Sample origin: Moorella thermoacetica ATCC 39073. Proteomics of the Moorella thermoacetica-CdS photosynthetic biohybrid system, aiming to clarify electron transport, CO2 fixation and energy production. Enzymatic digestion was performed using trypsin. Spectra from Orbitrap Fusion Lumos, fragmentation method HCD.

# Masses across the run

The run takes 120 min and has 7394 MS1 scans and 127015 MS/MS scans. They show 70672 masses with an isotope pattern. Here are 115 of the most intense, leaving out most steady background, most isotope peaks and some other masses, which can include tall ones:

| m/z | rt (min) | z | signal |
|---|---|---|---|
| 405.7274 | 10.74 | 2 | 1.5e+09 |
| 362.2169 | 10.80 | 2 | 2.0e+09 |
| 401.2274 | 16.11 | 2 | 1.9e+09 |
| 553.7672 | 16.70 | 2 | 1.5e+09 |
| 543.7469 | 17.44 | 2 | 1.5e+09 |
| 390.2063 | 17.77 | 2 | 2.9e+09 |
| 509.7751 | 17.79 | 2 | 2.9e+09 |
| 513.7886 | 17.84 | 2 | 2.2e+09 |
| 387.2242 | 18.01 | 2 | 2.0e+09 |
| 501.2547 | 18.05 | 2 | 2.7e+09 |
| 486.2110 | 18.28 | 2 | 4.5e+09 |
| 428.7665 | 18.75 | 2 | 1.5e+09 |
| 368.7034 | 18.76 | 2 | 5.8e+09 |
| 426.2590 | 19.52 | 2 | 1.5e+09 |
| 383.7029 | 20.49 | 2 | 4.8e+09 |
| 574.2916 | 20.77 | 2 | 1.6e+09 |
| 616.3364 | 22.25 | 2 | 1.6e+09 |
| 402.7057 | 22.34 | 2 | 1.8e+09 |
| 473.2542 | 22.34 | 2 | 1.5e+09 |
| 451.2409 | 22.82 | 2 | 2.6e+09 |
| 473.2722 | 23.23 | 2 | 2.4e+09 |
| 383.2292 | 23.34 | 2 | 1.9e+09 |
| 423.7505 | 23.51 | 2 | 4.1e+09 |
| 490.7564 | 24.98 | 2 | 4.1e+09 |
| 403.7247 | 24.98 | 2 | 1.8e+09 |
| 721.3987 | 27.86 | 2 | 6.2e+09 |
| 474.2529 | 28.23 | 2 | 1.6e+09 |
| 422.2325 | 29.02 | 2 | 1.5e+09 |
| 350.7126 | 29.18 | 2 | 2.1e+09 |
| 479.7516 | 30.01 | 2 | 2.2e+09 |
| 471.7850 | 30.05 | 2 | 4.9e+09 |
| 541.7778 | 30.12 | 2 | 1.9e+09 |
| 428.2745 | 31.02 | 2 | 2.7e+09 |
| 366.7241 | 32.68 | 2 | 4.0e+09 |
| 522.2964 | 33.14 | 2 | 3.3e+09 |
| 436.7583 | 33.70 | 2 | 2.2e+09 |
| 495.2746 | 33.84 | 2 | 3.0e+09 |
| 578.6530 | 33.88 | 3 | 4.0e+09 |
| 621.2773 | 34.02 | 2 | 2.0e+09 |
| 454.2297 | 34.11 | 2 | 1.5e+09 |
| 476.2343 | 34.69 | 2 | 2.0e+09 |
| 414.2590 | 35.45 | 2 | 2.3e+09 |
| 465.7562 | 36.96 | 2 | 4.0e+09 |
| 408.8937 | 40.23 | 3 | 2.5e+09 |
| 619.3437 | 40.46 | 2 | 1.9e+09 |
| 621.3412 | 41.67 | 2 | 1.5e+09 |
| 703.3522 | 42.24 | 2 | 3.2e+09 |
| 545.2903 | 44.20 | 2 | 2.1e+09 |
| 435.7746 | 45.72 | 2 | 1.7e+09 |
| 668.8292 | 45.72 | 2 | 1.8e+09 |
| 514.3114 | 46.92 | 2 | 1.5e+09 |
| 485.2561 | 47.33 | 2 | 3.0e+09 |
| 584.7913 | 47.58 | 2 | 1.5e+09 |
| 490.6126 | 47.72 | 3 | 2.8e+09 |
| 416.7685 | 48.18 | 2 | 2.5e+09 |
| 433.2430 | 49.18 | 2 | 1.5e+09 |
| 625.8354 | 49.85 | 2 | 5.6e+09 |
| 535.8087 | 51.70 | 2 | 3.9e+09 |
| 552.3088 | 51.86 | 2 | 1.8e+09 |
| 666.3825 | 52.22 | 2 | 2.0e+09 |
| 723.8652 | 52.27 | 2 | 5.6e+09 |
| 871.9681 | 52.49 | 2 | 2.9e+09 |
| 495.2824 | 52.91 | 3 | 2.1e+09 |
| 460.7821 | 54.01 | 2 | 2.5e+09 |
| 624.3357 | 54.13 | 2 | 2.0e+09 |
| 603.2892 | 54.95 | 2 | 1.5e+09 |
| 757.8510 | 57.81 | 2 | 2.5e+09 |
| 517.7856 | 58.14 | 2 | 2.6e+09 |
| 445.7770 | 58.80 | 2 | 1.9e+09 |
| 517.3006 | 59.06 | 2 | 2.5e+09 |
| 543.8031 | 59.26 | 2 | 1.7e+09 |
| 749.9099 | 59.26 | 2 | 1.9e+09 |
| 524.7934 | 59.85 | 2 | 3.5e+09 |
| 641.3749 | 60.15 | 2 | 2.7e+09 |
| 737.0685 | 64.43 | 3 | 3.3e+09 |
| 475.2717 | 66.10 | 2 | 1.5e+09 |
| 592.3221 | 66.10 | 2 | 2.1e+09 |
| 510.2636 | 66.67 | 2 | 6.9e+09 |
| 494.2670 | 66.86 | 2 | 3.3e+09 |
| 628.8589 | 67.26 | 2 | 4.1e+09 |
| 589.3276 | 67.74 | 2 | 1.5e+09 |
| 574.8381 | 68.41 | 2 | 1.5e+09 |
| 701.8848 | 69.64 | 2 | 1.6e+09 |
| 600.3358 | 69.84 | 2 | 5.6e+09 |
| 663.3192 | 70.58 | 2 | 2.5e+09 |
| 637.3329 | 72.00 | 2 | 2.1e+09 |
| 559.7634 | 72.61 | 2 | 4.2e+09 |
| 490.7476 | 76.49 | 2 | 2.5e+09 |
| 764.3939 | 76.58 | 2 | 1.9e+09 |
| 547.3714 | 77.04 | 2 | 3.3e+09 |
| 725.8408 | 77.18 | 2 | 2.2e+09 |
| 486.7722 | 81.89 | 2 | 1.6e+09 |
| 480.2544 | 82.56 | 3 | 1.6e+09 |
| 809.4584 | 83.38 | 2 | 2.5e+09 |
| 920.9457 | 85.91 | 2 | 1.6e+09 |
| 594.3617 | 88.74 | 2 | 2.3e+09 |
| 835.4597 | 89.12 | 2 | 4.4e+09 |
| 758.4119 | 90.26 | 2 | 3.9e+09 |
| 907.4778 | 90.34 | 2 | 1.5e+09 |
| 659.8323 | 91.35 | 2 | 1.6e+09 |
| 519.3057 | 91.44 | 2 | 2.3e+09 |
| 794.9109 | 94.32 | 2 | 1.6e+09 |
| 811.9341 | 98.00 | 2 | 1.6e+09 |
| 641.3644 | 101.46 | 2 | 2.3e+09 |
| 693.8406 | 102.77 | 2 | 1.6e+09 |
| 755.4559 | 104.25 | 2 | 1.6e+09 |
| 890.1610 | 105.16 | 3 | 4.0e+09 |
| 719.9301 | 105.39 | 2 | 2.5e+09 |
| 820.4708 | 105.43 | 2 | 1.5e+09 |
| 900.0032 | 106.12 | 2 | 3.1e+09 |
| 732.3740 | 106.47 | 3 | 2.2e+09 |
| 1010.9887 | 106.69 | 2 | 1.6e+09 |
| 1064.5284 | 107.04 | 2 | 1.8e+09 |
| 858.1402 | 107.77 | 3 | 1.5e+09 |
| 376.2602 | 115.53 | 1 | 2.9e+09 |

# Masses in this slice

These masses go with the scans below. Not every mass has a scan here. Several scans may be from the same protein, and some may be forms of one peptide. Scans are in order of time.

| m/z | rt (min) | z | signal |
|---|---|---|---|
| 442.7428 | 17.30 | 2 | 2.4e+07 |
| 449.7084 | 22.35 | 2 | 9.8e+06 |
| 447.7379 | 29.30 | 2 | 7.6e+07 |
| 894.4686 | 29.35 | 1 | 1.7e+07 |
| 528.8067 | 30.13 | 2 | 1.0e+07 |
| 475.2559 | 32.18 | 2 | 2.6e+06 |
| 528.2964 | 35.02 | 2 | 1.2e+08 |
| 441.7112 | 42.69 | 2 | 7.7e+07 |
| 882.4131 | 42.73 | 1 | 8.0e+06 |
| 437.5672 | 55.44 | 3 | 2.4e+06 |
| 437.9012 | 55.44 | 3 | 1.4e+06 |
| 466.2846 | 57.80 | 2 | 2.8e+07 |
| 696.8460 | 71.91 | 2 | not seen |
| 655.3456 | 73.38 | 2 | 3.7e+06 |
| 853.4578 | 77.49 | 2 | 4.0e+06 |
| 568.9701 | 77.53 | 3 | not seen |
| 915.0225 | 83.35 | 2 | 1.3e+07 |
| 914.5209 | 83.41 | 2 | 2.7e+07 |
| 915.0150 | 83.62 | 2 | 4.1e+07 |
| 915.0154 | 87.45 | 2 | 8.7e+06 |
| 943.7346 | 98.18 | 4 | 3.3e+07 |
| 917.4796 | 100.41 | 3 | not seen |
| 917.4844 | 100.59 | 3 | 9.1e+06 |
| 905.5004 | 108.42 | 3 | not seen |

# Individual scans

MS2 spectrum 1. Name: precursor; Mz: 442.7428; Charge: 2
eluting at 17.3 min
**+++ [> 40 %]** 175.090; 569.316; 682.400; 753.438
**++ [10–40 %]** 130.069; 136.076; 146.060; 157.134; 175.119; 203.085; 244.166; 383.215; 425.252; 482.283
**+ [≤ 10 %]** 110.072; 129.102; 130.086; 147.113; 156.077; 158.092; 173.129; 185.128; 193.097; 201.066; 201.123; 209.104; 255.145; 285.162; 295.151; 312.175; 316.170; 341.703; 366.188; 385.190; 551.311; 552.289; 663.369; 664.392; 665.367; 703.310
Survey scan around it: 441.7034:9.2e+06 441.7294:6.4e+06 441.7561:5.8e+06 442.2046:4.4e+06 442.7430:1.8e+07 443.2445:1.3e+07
Fragment ions: 110.072 [imm H] | 157.134 [internal AL-CO] | 158.092 [y1-NH3] | 173.129 [internal LS-CO] | 175.090 [a2] | 175.119 [y1] | 185.128 [internal AL] | 201.123 [internal LS] | 203.085 [b2] | 209.104 [internal AH] | 285.162 [y5 2+] | 295.151 [y2-NH3] | 312.175 [y2] | 316.170 [b3] | 341.703 [y6 2+] | 366.188 [y3-NH3] | 383.215 [y3] | 385.190 [b4-H2O] | 482.283 [y4] | 552.289 [y5-NH3] | 569.316 [y5] | 664.392 [y6-H2O] | 665.367 [y6-NH3] | 682.400 [y6] | 753.438 [y7]
Proposed sequence: MALSVAHR
How sure: 0.99

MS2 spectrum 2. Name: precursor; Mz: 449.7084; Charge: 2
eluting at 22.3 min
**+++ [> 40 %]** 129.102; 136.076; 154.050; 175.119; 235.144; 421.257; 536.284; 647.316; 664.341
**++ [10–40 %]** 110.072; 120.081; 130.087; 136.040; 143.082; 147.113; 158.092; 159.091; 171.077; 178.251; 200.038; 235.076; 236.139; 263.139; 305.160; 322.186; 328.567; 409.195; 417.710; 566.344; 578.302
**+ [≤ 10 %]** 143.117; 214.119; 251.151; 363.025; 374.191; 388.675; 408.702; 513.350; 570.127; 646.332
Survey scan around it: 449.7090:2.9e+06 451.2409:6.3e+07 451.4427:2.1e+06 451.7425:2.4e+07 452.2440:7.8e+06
Fragment ions: 120.081 [imm F] | 158.092 [y1-NH3] | 171.077 [b2-CH4SO] | 175.119 [y1] | 235.076 [b2] | 305.160 [y2-NH3] | 322.186 [y2] | 417.710 [precursor-CH4SO 2+] | 421.257 [y3] | 536.284 [y4] | 646.332 [y5-H2O] | 647.316 [y5-NH3] | 664.341 [y5]
Proposed sequence: SM[Oxidation]QDVFR
How sure: 0.99

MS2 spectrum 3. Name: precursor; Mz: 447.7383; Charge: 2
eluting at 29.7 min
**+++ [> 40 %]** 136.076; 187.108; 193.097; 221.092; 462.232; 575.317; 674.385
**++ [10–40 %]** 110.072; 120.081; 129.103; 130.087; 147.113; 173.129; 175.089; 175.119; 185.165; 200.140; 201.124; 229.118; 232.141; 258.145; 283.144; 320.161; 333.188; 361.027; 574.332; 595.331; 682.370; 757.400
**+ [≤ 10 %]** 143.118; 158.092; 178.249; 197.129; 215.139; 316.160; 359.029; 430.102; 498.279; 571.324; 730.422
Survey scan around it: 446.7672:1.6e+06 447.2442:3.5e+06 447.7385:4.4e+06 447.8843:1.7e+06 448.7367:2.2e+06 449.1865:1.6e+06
Fragment ions: 136.076 [imm Y] | 158.092 [y1-NH3] | 175.119 [y1] | 193.097 [a2] | 221.092 [b2] | 232.141 [y2] | 316.160 [y3-NH3] | 320.161 [b3] | 333.188 [y3] | 462.232 [y4] | 575.317 [y5] | 674.385 [y6]
Proposed sequence: GYVLETGR
How sure: 0.99

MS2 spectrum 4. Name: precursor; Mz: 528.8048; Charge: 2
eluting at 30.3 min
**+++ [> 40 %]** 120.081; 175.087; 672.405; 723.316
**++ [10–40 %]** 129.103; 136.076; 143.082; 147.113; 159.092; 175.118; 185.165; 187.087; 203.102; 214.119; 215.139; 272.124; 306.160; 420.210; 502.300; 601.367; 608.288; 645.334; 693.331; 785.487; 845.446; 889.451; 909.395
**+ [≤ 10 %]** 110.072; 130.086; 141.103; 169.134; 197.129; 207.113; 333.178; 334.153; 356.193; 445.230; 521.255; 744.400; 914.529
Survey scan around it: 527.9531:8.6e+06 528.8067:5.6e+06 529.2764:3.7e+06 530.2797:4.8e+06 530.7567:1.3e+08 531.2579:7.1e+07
Fragment ions: 129.103 [y1-H2O] | 130.086 [y1-NH3] | 143.082 [b2] | 147.113 [y1] | 272.124 [b3] | 356.193 [internal AVNA] | 502.300 [y5] | 601.367 [y6] | 672.405 [y7] | 785.487 [y8] | 914.529 [y9]
Proposed sequence: AAELAVNAAVK
How sure: 0.99
Probably co-isolated: FWDSTSGEK/2 at m/z 528.74, with 333.178 [y3] | 334.153 [b2] | 420.210 [y4] | 521.255 [y5] | 608.288 [y6] | 723.316 [y7] | 909.395 [y8]

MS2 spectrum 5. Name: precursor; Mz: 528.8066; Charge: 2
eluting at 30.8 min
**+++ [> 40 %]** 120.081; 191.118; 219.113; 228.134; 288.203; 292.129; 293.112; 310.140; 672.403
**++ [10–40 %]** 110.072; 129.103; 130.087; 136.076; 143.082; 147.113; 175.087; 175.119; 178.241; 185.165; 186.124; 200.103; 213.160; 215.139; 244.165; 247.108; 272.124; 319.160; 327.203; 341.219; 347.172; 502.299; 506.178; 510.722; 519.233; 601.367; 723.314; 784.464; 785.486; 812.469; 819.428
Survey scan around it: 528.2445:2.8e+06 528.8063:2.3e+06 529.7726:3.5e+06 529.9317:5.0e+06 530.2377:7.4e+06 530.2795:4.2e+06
Same precursor as scan 4 and at about the same time. Recurring here: scan 4's b2, b3, y1, y5, y6, y7 and y8.
Fragment ions: 129.103 [y1-H2O] | 130.087 [y1-NH3] | 143.082 [b2] | 147.113 [y1] | 272.124 [b3] | 502.299 [y5] | 601.367 [y6] | 672.403 [y7] | 785.486 [y8]
Proposed sequence: AAELAVNAAVK
How sure: 0.99

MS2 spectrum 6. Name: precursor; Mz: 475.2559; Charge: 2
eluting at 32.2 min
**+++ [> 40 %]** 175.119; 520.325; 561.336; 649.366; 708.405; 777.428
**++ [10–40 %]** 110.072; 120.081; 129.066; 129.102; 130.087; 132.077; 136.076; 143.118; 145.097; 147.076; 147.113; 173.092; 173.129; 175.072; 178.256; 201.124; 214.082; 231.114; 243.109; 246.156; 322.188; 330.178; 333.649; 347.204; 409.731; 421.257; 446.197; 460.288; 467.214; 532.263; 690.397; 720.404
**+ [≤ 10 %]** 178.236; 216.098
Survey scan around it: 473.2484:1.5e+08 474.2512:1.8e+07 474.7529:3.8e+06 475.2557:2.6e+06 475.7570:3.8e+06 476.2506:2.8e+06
Fragment ions: none
Proposed sequence: unknown
Several fragments fit a peptide of similar m/z: SSGAEVVFR/2 at m/z 476.25, with 175.072 [b2] | 175.119 [y1] | 322.188 [y2] | 421.257 [y3] | 520.325 [y4] | 649.366 [y5] | 720.404 [y6] | 777.428 [y7]

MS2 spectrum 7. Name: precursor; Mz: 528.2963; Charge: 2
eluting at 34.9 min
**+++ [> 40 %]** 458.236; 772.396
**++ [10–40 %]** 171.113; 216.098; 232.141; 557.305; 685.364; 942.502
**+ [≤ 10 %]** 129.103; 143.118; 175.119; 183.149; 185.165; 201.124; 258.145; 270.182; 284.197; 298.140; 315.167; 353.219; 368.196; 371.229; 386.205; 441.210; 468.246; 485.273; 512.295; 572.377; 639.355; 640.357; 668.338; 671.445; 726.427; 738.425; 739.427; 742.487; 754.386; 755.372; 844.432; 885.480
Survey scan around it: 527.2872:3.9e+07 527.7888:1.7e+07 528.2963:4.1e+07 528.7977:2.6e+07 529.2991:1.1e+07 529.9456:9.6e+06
Fragment ions: 143.118 [a2] | 171.113 [b2] | 175.119 [y1] | 201.124 [internal IS] | 216.098 [internal SQ] | 232.141 [y2] | 258.145 [internal GIS] | 284.197 [b3] | 315.167 [internal SQV] | 353.219 [b4-H2O] | 371.229 [b4] | 386.205 [internal GISQ] | 441.210 [y4-NH3] | 458.236 [y4] | 557.305 [y5] | 668.338 [y6-NH3] | 685.364 [y6] | 754.386 [y7-H2O] | 755.372 [y7-NH3] | 772.396 [y7] | 885.480 [y8] | 942.502 [y9]
Proposed sequence: LGISQVPEGR
How sure: 0.99

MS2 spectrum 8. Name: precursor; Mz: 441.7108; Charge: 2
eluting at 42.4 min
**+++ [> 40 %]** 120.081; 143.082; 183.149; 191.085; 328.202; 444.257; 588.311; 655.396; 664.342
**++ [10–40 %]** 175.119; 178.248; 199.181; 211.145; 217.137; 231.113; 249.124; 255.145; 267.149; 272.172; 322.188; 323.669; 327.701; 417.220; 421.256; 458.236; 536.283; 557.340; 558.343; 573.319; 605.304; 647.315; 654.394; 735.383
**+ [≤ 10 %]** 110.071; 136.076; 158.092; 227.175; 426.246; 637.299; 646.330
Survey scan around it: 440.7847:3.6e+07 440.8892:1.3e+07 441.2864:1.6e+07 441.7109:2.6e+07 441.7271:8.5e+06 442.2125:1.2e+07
Compared with scan 2, the neutral mass is about 16.00 Da lighter. The peaks in common include scan 2's y1, y2, y3, y4 and y5.
Fragment ions: 120.081 [imm F] | 158.092 [y1-NH3] | 175.119 [y1] | 191.085 [a2] | 322.188 [y2] | 323.669 [y5-H2O 2+] | 421.256 [y3] | 536.283 [y4] | 646.330 [y5-H2O] | 647.315 [y5-NH3] | 664.342 [y5]
Proposed sequence: SMQDVFR
How sure: 0.99

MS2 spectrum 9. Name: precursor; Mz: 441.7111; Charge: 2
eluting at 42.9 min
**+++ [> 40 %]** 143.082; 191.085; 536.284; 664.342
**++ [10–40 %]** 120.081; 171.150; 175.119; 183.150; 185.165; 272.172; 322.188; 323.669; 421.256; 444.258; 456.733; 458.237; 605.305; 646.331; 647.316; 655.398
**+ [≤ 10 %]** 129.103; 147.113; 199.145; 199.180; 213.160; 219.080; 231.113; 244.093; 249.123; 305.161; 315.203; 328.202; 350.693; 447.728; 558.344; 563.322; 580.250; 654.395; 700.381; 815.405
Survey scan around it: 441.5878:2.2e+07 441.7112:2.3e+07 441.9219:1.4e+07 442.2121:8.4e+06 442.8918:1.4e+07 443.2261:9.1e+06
The same precursor as scan 8 and at about the same time. Shared peaks include scan 8's y1, y2, y3, y4 and y5.
Fragment ions: 120.081 [imm F] | 175.119 [y1] | 191.085 [a2] | 219.080 [b2] | 244.093 [internal QD] | 305.161 [y2-NH3] | 322.188 [y2] | 323.669 [y5-H2O 2+] | 421.256 [y3] | 536.284 [y4] | 646.331 [y5-H2O] | 647.316 [y5-NH3] | 664.342 [y5]
Proposed sequence: SMQDVFR
How sure: 0.99
Probably co-isolated: VVLVPDHFTPAK/3 at m/z 441.59, with 147.113 [y1] | 199.145 [b2] | 315.203 [y3] | 563.322 [y5] | 700.381 [y6] | 815.405 [y7]

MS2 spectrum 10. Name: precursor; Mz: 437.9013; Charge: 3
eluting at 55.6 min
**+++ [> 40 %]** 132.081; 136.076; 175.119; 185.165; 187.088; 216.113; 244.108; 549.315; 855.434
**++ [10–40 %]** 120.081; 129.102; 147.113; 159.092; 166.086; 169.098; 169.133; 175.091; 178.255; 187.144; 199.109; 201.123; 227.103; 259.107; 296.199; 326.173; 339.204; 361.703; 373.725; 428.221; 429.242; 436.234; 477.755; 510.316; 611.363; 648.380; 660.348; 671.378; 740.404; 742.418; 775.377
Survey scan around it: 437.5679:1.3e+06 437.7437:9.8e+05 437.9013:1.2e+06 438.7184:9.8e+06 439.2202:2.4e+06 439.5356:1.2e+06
Fragment ions: 159.092 [imm W] | 175.119 [y1] | 216.113 [a2] | 244.108 [b2] | 361.703 [y6-H2O 2+] | 428.221 [y7 2+] | 477.755 [y8 2+] | 510.316 [y4] | 611.363 [y5] | 740.404 [y6] | 855.434 [y7]
Proposed sequence: GWLVDETHVVR picked at isotope +1
How sure: 0.99

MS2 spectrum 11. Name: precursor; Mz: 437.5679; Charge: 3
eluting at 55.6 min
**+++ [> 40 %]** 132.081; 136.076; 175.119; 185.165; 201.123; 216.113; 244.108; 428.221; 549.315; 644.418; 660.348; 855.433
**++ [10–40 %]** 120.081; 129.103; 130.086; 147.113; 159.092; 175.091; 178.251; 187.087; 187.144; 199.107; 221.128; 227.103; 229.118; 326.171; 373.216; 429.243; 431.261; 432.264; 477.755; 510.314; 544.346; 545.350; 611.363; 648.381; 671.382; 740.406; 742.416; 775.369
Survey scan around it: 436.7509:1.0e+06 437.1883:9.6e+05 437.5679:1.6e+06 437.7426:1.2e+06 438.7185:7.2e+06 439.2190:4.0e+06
Fragment ions: 159.092 [imm W] | 175.119 [y1] | 216.113 [a2] | 244.108 [b2] | 428.221 [y7 2+] | 477.755 [y8 2+] | 510.314 [y4] | 611.363 [y5] | 740.406 [y6] | 855.433 [y7]
Proposed sequence: GWLVDETHVVR
How sure: 0.99

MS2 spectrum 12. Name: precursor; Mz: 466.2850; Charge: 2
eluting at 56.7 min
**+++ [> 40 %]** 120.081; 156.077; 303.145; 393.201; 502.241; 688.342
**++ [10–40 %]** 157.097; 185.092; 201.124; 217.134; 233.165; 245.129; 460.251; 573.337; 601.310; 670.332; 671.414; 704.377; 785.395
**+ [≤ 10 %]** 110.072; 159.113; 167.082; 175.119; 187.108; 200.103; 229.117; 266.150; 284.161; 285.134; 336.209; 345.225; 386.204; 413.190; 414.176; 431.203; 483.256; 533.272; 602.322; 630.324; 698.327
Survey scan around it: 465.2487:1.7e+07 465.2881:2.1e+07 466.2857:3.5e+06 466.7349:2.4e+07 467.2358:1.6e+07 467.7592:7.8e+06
Fragment ions: 120.081 [imm F] | 233.165 [a2] | 336.209 [y6 2+] | 671.414 [y6]
Proposed sequence: IFPNLTVK
How sure: 0.60

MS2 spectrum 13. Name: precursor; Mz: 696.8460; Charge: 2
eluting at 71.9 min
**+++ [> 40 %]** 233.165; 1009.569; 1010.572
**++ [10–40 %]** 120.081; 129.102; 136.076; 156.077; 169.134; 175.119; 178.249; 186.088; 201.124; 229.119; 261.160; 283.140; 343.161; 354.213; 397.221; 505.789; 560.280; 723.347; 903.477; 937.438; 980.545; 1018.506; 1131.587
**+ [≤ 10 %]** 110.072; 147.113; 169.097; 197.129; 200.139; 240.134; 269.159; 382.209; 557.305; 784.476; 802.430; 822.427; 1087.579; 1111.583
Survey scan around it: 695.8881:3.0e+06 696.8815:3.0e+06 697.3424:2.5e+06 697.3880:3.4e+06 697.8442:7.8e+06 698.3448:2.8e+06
Fragment ions: 110.072 [imm H] | 136.076 [imm Y] | 156.077 [y1] | 201.124 [a2] | 229.119 [b2] | 269.159 [y2] | 343.161 [b3] | 397.221 [y4] | 560.280 [y5] | 723.347 [y6] | 822.427 [y7] | 937.438 [y8]
Proposed sequence: VENLDVYYGAIH
How sure: 0.99

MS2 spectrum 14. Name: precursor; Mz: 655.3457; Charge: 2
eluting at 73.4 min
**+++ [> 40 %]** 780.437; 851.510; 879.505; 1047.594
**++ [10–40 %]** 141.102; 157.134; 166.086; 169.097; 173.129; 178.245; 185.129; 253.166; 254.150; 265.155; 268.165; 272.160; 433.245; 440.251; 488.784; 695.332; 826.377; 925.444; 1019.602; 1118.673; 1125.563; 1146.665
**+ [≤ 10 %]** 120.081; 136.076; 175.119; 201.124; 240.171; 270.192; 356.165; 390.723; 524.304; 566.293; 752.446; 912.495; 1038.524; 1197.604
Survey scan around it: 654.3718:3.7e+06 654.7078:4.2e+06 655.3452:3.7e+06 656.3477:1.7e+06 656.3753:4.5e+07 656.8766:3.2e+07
Fragment ions: 136.076 [imm Y] | 157.134 [a2] | 175.119 [y1] | 185.129 [b2] | 254.150 [b3-H2O] | 272.160 [b3] | 566.293 [y4] | 695.332 [y5] | 826.377 [y6] | 925.444 [y7] | 1038.524 [y8] | 1125.563 [y9]
Proposed sequence: LASLVMEEVYR
How sure: 0.99

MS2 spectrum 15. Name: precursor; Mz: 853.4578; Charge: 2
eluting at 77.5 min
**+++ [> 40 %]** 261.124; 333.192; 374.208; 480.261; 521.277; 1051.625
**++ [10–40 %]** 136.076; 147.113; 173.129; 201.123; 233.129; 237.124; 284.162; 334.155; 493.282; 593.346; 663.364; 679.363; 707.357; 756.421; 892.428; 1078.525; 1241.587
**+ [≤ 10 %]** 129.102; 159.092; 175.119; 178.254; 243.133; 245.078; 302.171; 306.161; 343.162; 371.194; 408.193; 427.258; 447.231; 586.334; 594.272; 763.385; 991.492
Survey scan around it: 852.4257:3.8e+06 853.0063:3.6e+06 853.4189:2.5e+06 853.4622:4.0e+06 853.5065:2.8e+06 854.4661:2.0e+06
Fragment ions: none
Proposed sequence: no reliable match

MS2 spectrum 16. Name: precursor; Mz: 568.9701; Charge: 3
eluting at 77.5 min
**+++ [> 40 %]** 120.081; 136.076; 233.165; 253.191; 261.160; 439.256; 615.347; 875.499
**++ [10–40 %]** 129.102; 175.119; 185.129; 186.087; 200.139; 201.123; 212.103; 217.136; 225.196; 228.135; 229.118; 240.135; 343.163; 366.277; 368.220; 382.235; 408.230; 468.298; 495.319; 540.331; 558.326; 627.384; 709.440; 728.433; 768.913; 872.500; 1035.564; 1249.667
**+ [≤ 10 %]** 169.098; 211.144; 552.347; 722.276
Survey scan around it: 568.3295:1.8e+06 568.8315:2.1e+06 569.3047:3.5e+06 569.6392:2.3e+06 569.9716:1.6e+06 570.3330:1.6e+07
Against scan 13, the neutral mass is about 312.21 Da heavier. The peaks in common include that scan's b2 and b3. Shifted by that mass: scan 13's y1 to 468.298 (y4 here), y4 to 709.440 (y7 here), y5 to 872.500 (y8 here), y6 to 1035.564 (y9 here), y8 to 1249.667 (y11 here).
Fragment ions: 129.102 [y1-H2O] | 136.076 [imm Y] | 201.123 [a2] | 229.118 [b2] | 343.163 [b3] | 468.298 [y4] | 709.440 [y7] | 872.500 [y8] | 1035.564 [y9] | 1249.667 [y11]
Proposed sequence: VENLDVYYGAIHALK
How sure: 0.99

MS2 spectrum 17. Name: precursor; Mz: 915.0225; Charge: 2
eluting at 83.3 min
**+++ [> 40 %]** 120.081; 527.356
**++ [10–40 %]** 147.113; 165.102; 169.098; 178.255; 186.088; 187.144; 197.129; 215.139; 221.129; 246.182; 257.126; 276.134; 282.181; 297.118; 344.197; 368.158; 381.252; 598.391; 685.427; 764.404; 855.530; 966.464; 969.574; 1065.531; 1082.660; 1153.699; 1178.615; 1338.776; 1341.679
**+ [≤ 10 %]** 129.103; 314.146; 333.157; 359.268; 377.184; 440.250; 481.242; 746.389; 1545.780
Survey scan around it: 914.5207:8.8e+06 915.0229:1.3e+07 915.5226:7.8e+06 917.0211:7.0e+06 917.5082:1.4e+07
Fragment ions: 120.081 [imm F] | 129.103 [y1-H2O] | 147.113 [y1] | 169.098 [internal AP] | 186.088 [internal QG] | 187.144 [a2] | 197.129 [b2-H2O] | 215.139 [b2] | 246.182 [y2] | 257.126 [internal GQA] | 276.134 [internal FQ] | 282.181 [internal PAI] | 314.146 [internal QGQ] | 333.157 [internal FQG] | 344.197 [b3-H2O] | 359.268 [y3] | 377.184 [internal TFQ] | 381.252 [internal PAIV] | 527.356 [y5] | 598.391 [y6] | 685.427 [y7] | 746.389 [b7] | 855.530 [y9] | 969.574 [y10] | 1082.660 [y11] | 1153.699 [y12] | 1338.776 [y14]
Proposed sequence: ITFQGQALNGLSAPAIVK picked at isotope +1
How sure: 0.99

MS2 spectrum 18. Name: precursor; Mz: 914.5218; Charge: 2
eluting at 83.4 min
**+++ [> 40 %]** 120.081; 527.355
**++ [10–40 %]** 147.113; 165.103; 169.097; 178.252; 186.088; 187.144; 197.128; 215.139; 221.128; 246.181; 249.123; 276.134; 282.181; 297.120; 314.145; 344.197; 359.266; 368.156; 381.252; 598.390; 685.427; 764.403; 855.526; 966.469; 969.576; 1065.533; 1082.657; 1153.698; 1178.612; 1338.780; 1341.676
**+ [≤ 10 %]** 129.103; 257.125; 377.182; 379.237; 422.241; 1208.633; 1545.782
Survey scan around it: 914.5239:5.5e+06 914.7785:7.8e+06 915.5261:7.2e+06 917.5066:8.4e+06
Fragment ions: 120.081 [imm F] | 129.103 [y1-H2O] | 147.113 [y1] | 169.097 [internal AP] | 186.088 [internal QG] | 187.144 [a2] | 197.128 [b2-H2O] | 215.139 [b2] | 221.128 [internal TF-CO] | 246.181 [y2] | 249.123 [internal TF] | 257.125 [internal GQA] | 276.134 [internal FQ] | 282.181 [internal PAI] | 314.145 [internal QGQ] | 344.197 [b3-H2O] | 359.266 [y3] | 377.182 [internal TFQ] | 381.252 [internal PAIV] | 527.355 [y5] | 598.390 [y6] | 685.427 [y7] | 855.526 [y9] | 969.576 [y10] | 1082.657 [y11] | 1153.698 [y12] | 1338.780 [y14]
Proposed sequence: ITFQGQALNGLSAPAIVK
How sure: 0.99

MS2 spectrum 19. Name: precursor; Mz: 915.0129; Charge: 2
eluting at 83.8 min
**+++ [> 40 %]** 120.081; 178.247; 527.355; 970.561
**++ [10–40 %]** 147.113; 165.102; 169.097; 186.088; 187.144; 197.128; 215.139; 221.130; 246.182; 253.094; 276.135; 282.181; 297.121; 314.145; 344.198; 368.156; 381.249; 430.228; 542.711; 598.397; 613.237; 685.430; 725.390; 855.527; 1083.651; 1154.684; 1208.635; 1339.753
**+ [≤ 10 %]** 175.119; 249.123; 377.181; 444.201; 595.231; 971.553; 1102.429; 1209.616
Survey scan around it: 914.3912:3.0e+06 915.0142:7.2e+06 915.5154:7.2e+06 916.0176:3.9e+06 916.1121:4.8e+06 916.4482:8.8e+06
Compared with scan 18, this peptide measures about 0.98 Da heavier. Shared peaks include that scan's b2, y1, y2, y5, y6, y7 and y9. Moved by the same mass: that scan's y10 to 970.561, y11 to 1083.651, y12 to 1154.684, y14 to 1339.753.
Fragment ions: 120.081 [imm F] | 147.113 [y1] | 169.097 [internal AP] | 186.088 [internal QG] | 187.144 [a2] | 197.128 [b2-H2O] | 215.139 [b2] | 221.130 [internal TF-CO] | 246.182 [y2] | 249.123 [internal TF] | 276.135 [internal FQ] | 282.181 [internal PAI] | 314.145 [internal QGQ] | 344.198 [b3-H2O] | 377.181 [internal TFQ] | 381.249 [internal PAIV] | 527.355 [y5] | 598.397 [y6] | 685.430 [y7] | 855.527 [y9] | 970.561 [y10] | 1083.651 [y11] | 1154.684 [y12] | 1339.753 [y14]
Proposed sequence: ITFQGQALN[Deamidated]GLSAPAIVK
How sure: 0.99

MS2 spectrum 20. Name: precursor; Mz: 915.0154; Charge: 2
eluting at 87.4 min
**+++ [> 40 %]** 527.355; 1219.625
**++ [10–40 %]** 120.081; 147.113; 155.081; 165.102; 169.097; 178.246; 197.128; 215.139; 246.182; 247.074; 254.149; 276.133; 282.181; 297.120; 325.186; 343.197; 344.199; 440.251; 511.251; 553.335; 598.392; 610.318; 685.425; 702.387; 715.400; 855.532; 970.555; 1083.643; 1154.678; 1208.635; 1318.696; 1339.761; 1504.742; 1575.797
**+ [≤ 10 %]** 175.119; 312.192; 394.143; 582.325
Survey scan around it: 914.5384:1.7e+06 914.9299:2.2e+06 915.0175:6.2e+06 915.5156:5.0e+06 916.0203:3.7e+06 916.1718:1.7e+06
The same precursor as scan 19, but 4 min later. The peaks in common include scan 19's y5, y6, y7, y9, y10, y11, y12 and y14.
Fragment ions: 120.081 [imm F] | 147.113 [y1] | 197.128 [b2-H2O] | 215.139 [b2] | 246.182 [y2] | 282.181 [internal PAI] | 344.199 [b3-H2O] | 527.355 [y5] | 598.392 [y6] | 685.425 [y7] | 855.532 [y9] | 970.555 [y10] | 1083.643 [y11] | 1154.678 [y12] | 1339.761 [y14]
Proposed sequence: ITFQGQALN[Deamidated]GLSAPAIVK
How sure: 0.99

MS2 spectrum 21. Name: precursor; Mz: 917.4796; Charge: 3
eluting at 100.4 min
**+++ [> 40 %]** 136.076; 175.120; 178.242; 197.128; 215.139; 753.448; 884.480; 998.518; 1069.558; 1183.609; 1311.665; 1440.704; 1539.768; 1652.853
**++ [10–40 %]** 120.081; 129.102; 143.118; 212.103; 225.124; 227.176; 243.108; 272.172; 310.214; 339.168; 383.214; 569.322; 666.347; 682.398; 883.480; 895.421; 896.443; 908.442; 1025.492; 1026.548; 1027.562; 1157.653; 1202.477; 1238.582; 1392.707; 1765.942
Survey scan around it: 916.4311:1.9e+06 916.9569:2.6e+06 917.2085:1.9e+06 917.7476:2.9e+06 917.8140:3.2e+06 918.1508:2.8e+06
Against scan 1, the neutral mass is about 1865.95 Da heavier. Recurring here: scan 1's y1, y3, y5, y6 and y7.
Fragment ions: 175.120 [y1] | 215.139 [a2] | 225.124 [b2-H2O] | 227.176 [internal IL] | 243.108 [internal NQ] | 339.168 [b3-H2O] | 383.214 [y3] | 569.322 [y5] | 682.398 [y6] | 753.448 [y7] | 883.480 [y16 2+] | 884.480 [y8] | 998.518 [y9] | 1069.558 [y10] | 1183.609 [y11] | 1311.665 [y12] | 1440.704 [y13] | 1539.768 [y14] | 1652.853 [y15] | 1765.942 [y16]
Proposed sequence: EINQQGTTILLVEQNANMALSVAHR
How sure: 0.99

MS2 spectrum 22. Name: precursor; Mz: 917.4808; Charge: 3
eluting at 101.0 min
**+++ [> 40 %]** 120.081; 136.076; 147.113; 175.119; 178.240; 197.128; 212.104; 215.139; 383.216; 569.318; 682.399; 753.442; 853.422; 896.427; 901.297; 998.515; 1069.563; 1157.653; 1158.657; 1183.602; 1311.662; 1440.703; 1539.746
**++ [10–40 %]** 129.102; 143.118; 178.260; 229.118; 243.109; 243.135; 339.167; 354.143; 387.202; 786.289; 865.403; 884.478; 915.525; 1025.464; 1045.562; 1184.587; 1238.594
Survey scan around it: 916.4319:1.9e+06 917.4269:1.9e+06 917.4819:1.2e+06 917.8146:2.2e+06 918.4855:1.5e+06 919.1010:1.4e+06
The same precursor as scan 21. The peaks in common include that scan's y6, y7, y8, y9, y10, y11, y12 and y13.
Fragment ions: 175.119 [y1] | 215.139 [a2] | 229.118 [internal VE] | 243.109 [internal NQ] | 243.135 [b2] | 339.167 [b3-H2O] | 383.216 [y3] | 569.318 [y5] | 682.399 [y6] | 753.442 [y7] | 884.478 [y8] | 998.515 [y9] | 1069.563 [y10] | 1183.602 [y11] | 1311.662 [y12] | 1440.703 [y13]
Proposed sequence: EINQQGTTILLVEQNANMALSVAHR
How sure: 0.99

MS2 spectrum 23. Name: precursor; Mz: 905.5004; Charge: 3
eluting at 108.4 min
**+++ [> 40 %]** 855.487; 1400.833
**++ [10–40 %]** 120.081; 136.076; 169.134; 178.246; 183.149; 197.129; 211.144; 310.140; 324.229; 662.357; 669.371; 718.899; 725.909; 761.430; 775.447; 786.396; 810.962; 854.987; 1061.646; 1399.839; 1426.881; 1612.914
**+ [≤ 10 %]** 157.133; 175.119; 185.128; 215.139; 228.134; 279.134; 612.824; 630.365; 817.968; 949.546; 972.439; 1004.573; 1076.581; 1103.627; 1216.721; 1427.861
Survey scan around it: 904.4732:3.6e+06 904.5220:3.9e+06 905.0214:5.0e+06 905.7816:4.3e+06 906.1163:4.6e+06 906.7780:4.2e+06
Fragment ions: 120.081 [imm F] | 197.129 [b2-CH4SO] | 1004.573 [y8] | 1103.627 [y9] | 1216.721 [y10] | 1426.881 [y12]
Proposed sequence: LM[Oxidation]LLDEPSMGLAPLLVQEIFNIIK picked at isotope +1
How sure: 0.25
Alternative assignments: LMLLDEPSM[Oxidation]GLAPLLVQEIFNIIK picked at isotope +1 (0.25)

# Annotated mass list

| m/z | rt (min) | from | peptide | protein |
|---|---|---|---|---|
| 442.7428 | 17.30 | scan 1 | MALSVAHR | Amino acid/amide ABC transporter ATP-binding protein 2, HAAT family (Q2RFK9) |
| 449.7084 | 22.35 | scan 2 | SM[Oxidation]QDVFR | Amino acid/amide ABC transporter ATP-binding protein 2, HAAT family (Q2RFK9) |
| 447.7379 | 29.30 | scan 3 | GYVLETGR | Amino acid/amide ABC transporter ATP-binding protein 2, HAAT family (Q2RFK9) |
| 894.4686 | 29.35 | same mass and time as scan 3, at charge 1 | GYVLETGR | Amino acid/amide ABC transporter ATP-binding protein 2, HAAT family (Q2RFK9) |
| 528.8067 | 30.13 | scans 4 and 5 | AAELAVNAAVK | Amino acid/amide ABC transporter ATP-binding protein 2, HAAT family (Q2RFK9) |
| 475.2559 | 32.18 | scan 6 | unknown | - |
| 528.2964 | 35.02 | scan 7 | LGISQVPEGR | Amino acid/amide ABC transporter ATP-binding protein 2, HAAT family (Q2RFK9) |
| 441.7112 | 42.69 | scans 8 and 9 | SMQDVFR | Amino acid/amide ABC transporter ATP-binding protein 2, HAAT family (Q2RFK9) |
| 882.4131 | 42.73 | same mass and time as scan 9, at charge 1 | SMQDVFR | Amino acid/amide ABC transporter ATP-binding protein 2, HAAT family (Q2RFK9) |
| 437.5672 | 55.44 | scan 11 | GWLVDETHVVR | Putative gluconeogenesis factor (Q2RLU5) |
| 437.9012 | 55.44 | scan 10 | GWLVDETHVVR picked at isotope +1 | Putative gluconeogenesis factor (Q2RLU5) |
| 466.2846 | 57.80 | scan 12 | IFPNLTVK (uncertain) | Amino acid/amide ABC transporter ATP-binding protein 2, HAAT family (Q2RFK9), if the peptide is right |
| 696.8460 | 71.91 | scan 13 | VENLDVYYGAIH | Amino acid/amide ABC transporter ATP-binding protein 2, HAAT family (Q2RFK9) |
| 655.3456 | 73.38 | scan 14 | LASLVMEEVYR | Putative gluconeogenesis factor (Q2RLU5) |
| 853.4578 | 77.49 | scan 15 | unknown | - |
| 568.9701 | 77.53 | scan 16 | VENLDVYYGAIHALK | Amino acid/amide ABC transporter ATP-binding protein 2, HAAT family (Q2RFK9) |
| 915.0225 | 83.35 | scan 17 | ITFQGQALNGLSAPAIVK picked at isotope +1 | Amino acid/amide ABC transporter ATP-binding protein 2, HAAT family (Q2RFK9) |
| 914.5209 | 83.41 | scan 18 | ITFQGQALNGLSAPAIVK | Amino acid/amide ABC transporter ATP-binding protein 2, HAAT family (Q2RFK9) |
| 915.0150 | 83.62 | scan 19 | ITFQGQALN[Deamidated]GLSAPAIVK | Amino acid/amide ABC transporter ATP-binding protein 2, HAAT family (Q2RFK9) |
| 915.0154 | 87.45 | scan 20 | ITFQGQALN[Deamidated]GLSAPAIVK | Amino acid/amide ABC transporter ATP-binding protein 2, HAAT family (Q2RFK9) |
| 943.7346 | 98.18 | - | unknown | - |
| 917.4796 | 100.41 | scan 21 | EINQQGTTILLVEQNANMALSVAHR | Amino acid/amide ABC transporter ATP-binding protein 2, HAAT family (Q2RFK9) |
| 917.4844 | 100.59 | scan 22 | EINQQGTTILLVEQNANMALSVAHR | Amino acid/amide ABC transporter ATP-binding protein 2, HAAT family (Q2RFK9) |
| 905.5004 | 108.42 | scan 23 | LM[Oxidation]LLDEPSMGLAPLLVQEIFNIIK picked at isotope +1 (only a guess) | Amino acid/amide ABC transporter ATP-binding protein 2, HAAT family (Q2RFK9), if the peptide is right |

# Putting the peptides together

- Scans 1, 2, 3, 4, 5, 7, 8, 9, 13, 16, 17, 18, 19, 20, 21 and 22: 9 peptides of Amino acid/amide ABC transporter ATP-binding protein 2, HAAT family (Moth_2498, Q2RFK9). These scans cover residues 5-19, 59-86, 114-120, 180-212 and 219-229 of its 235 residues. Scans 12 and 23 may belong here too.
- Scans 10, 11 and 14: 2 peptides of Putative gluconeogenesis factor (Moth_0259, Q2RLU5). These scans cover residues 398-408 and 414-424 of its 446 residues.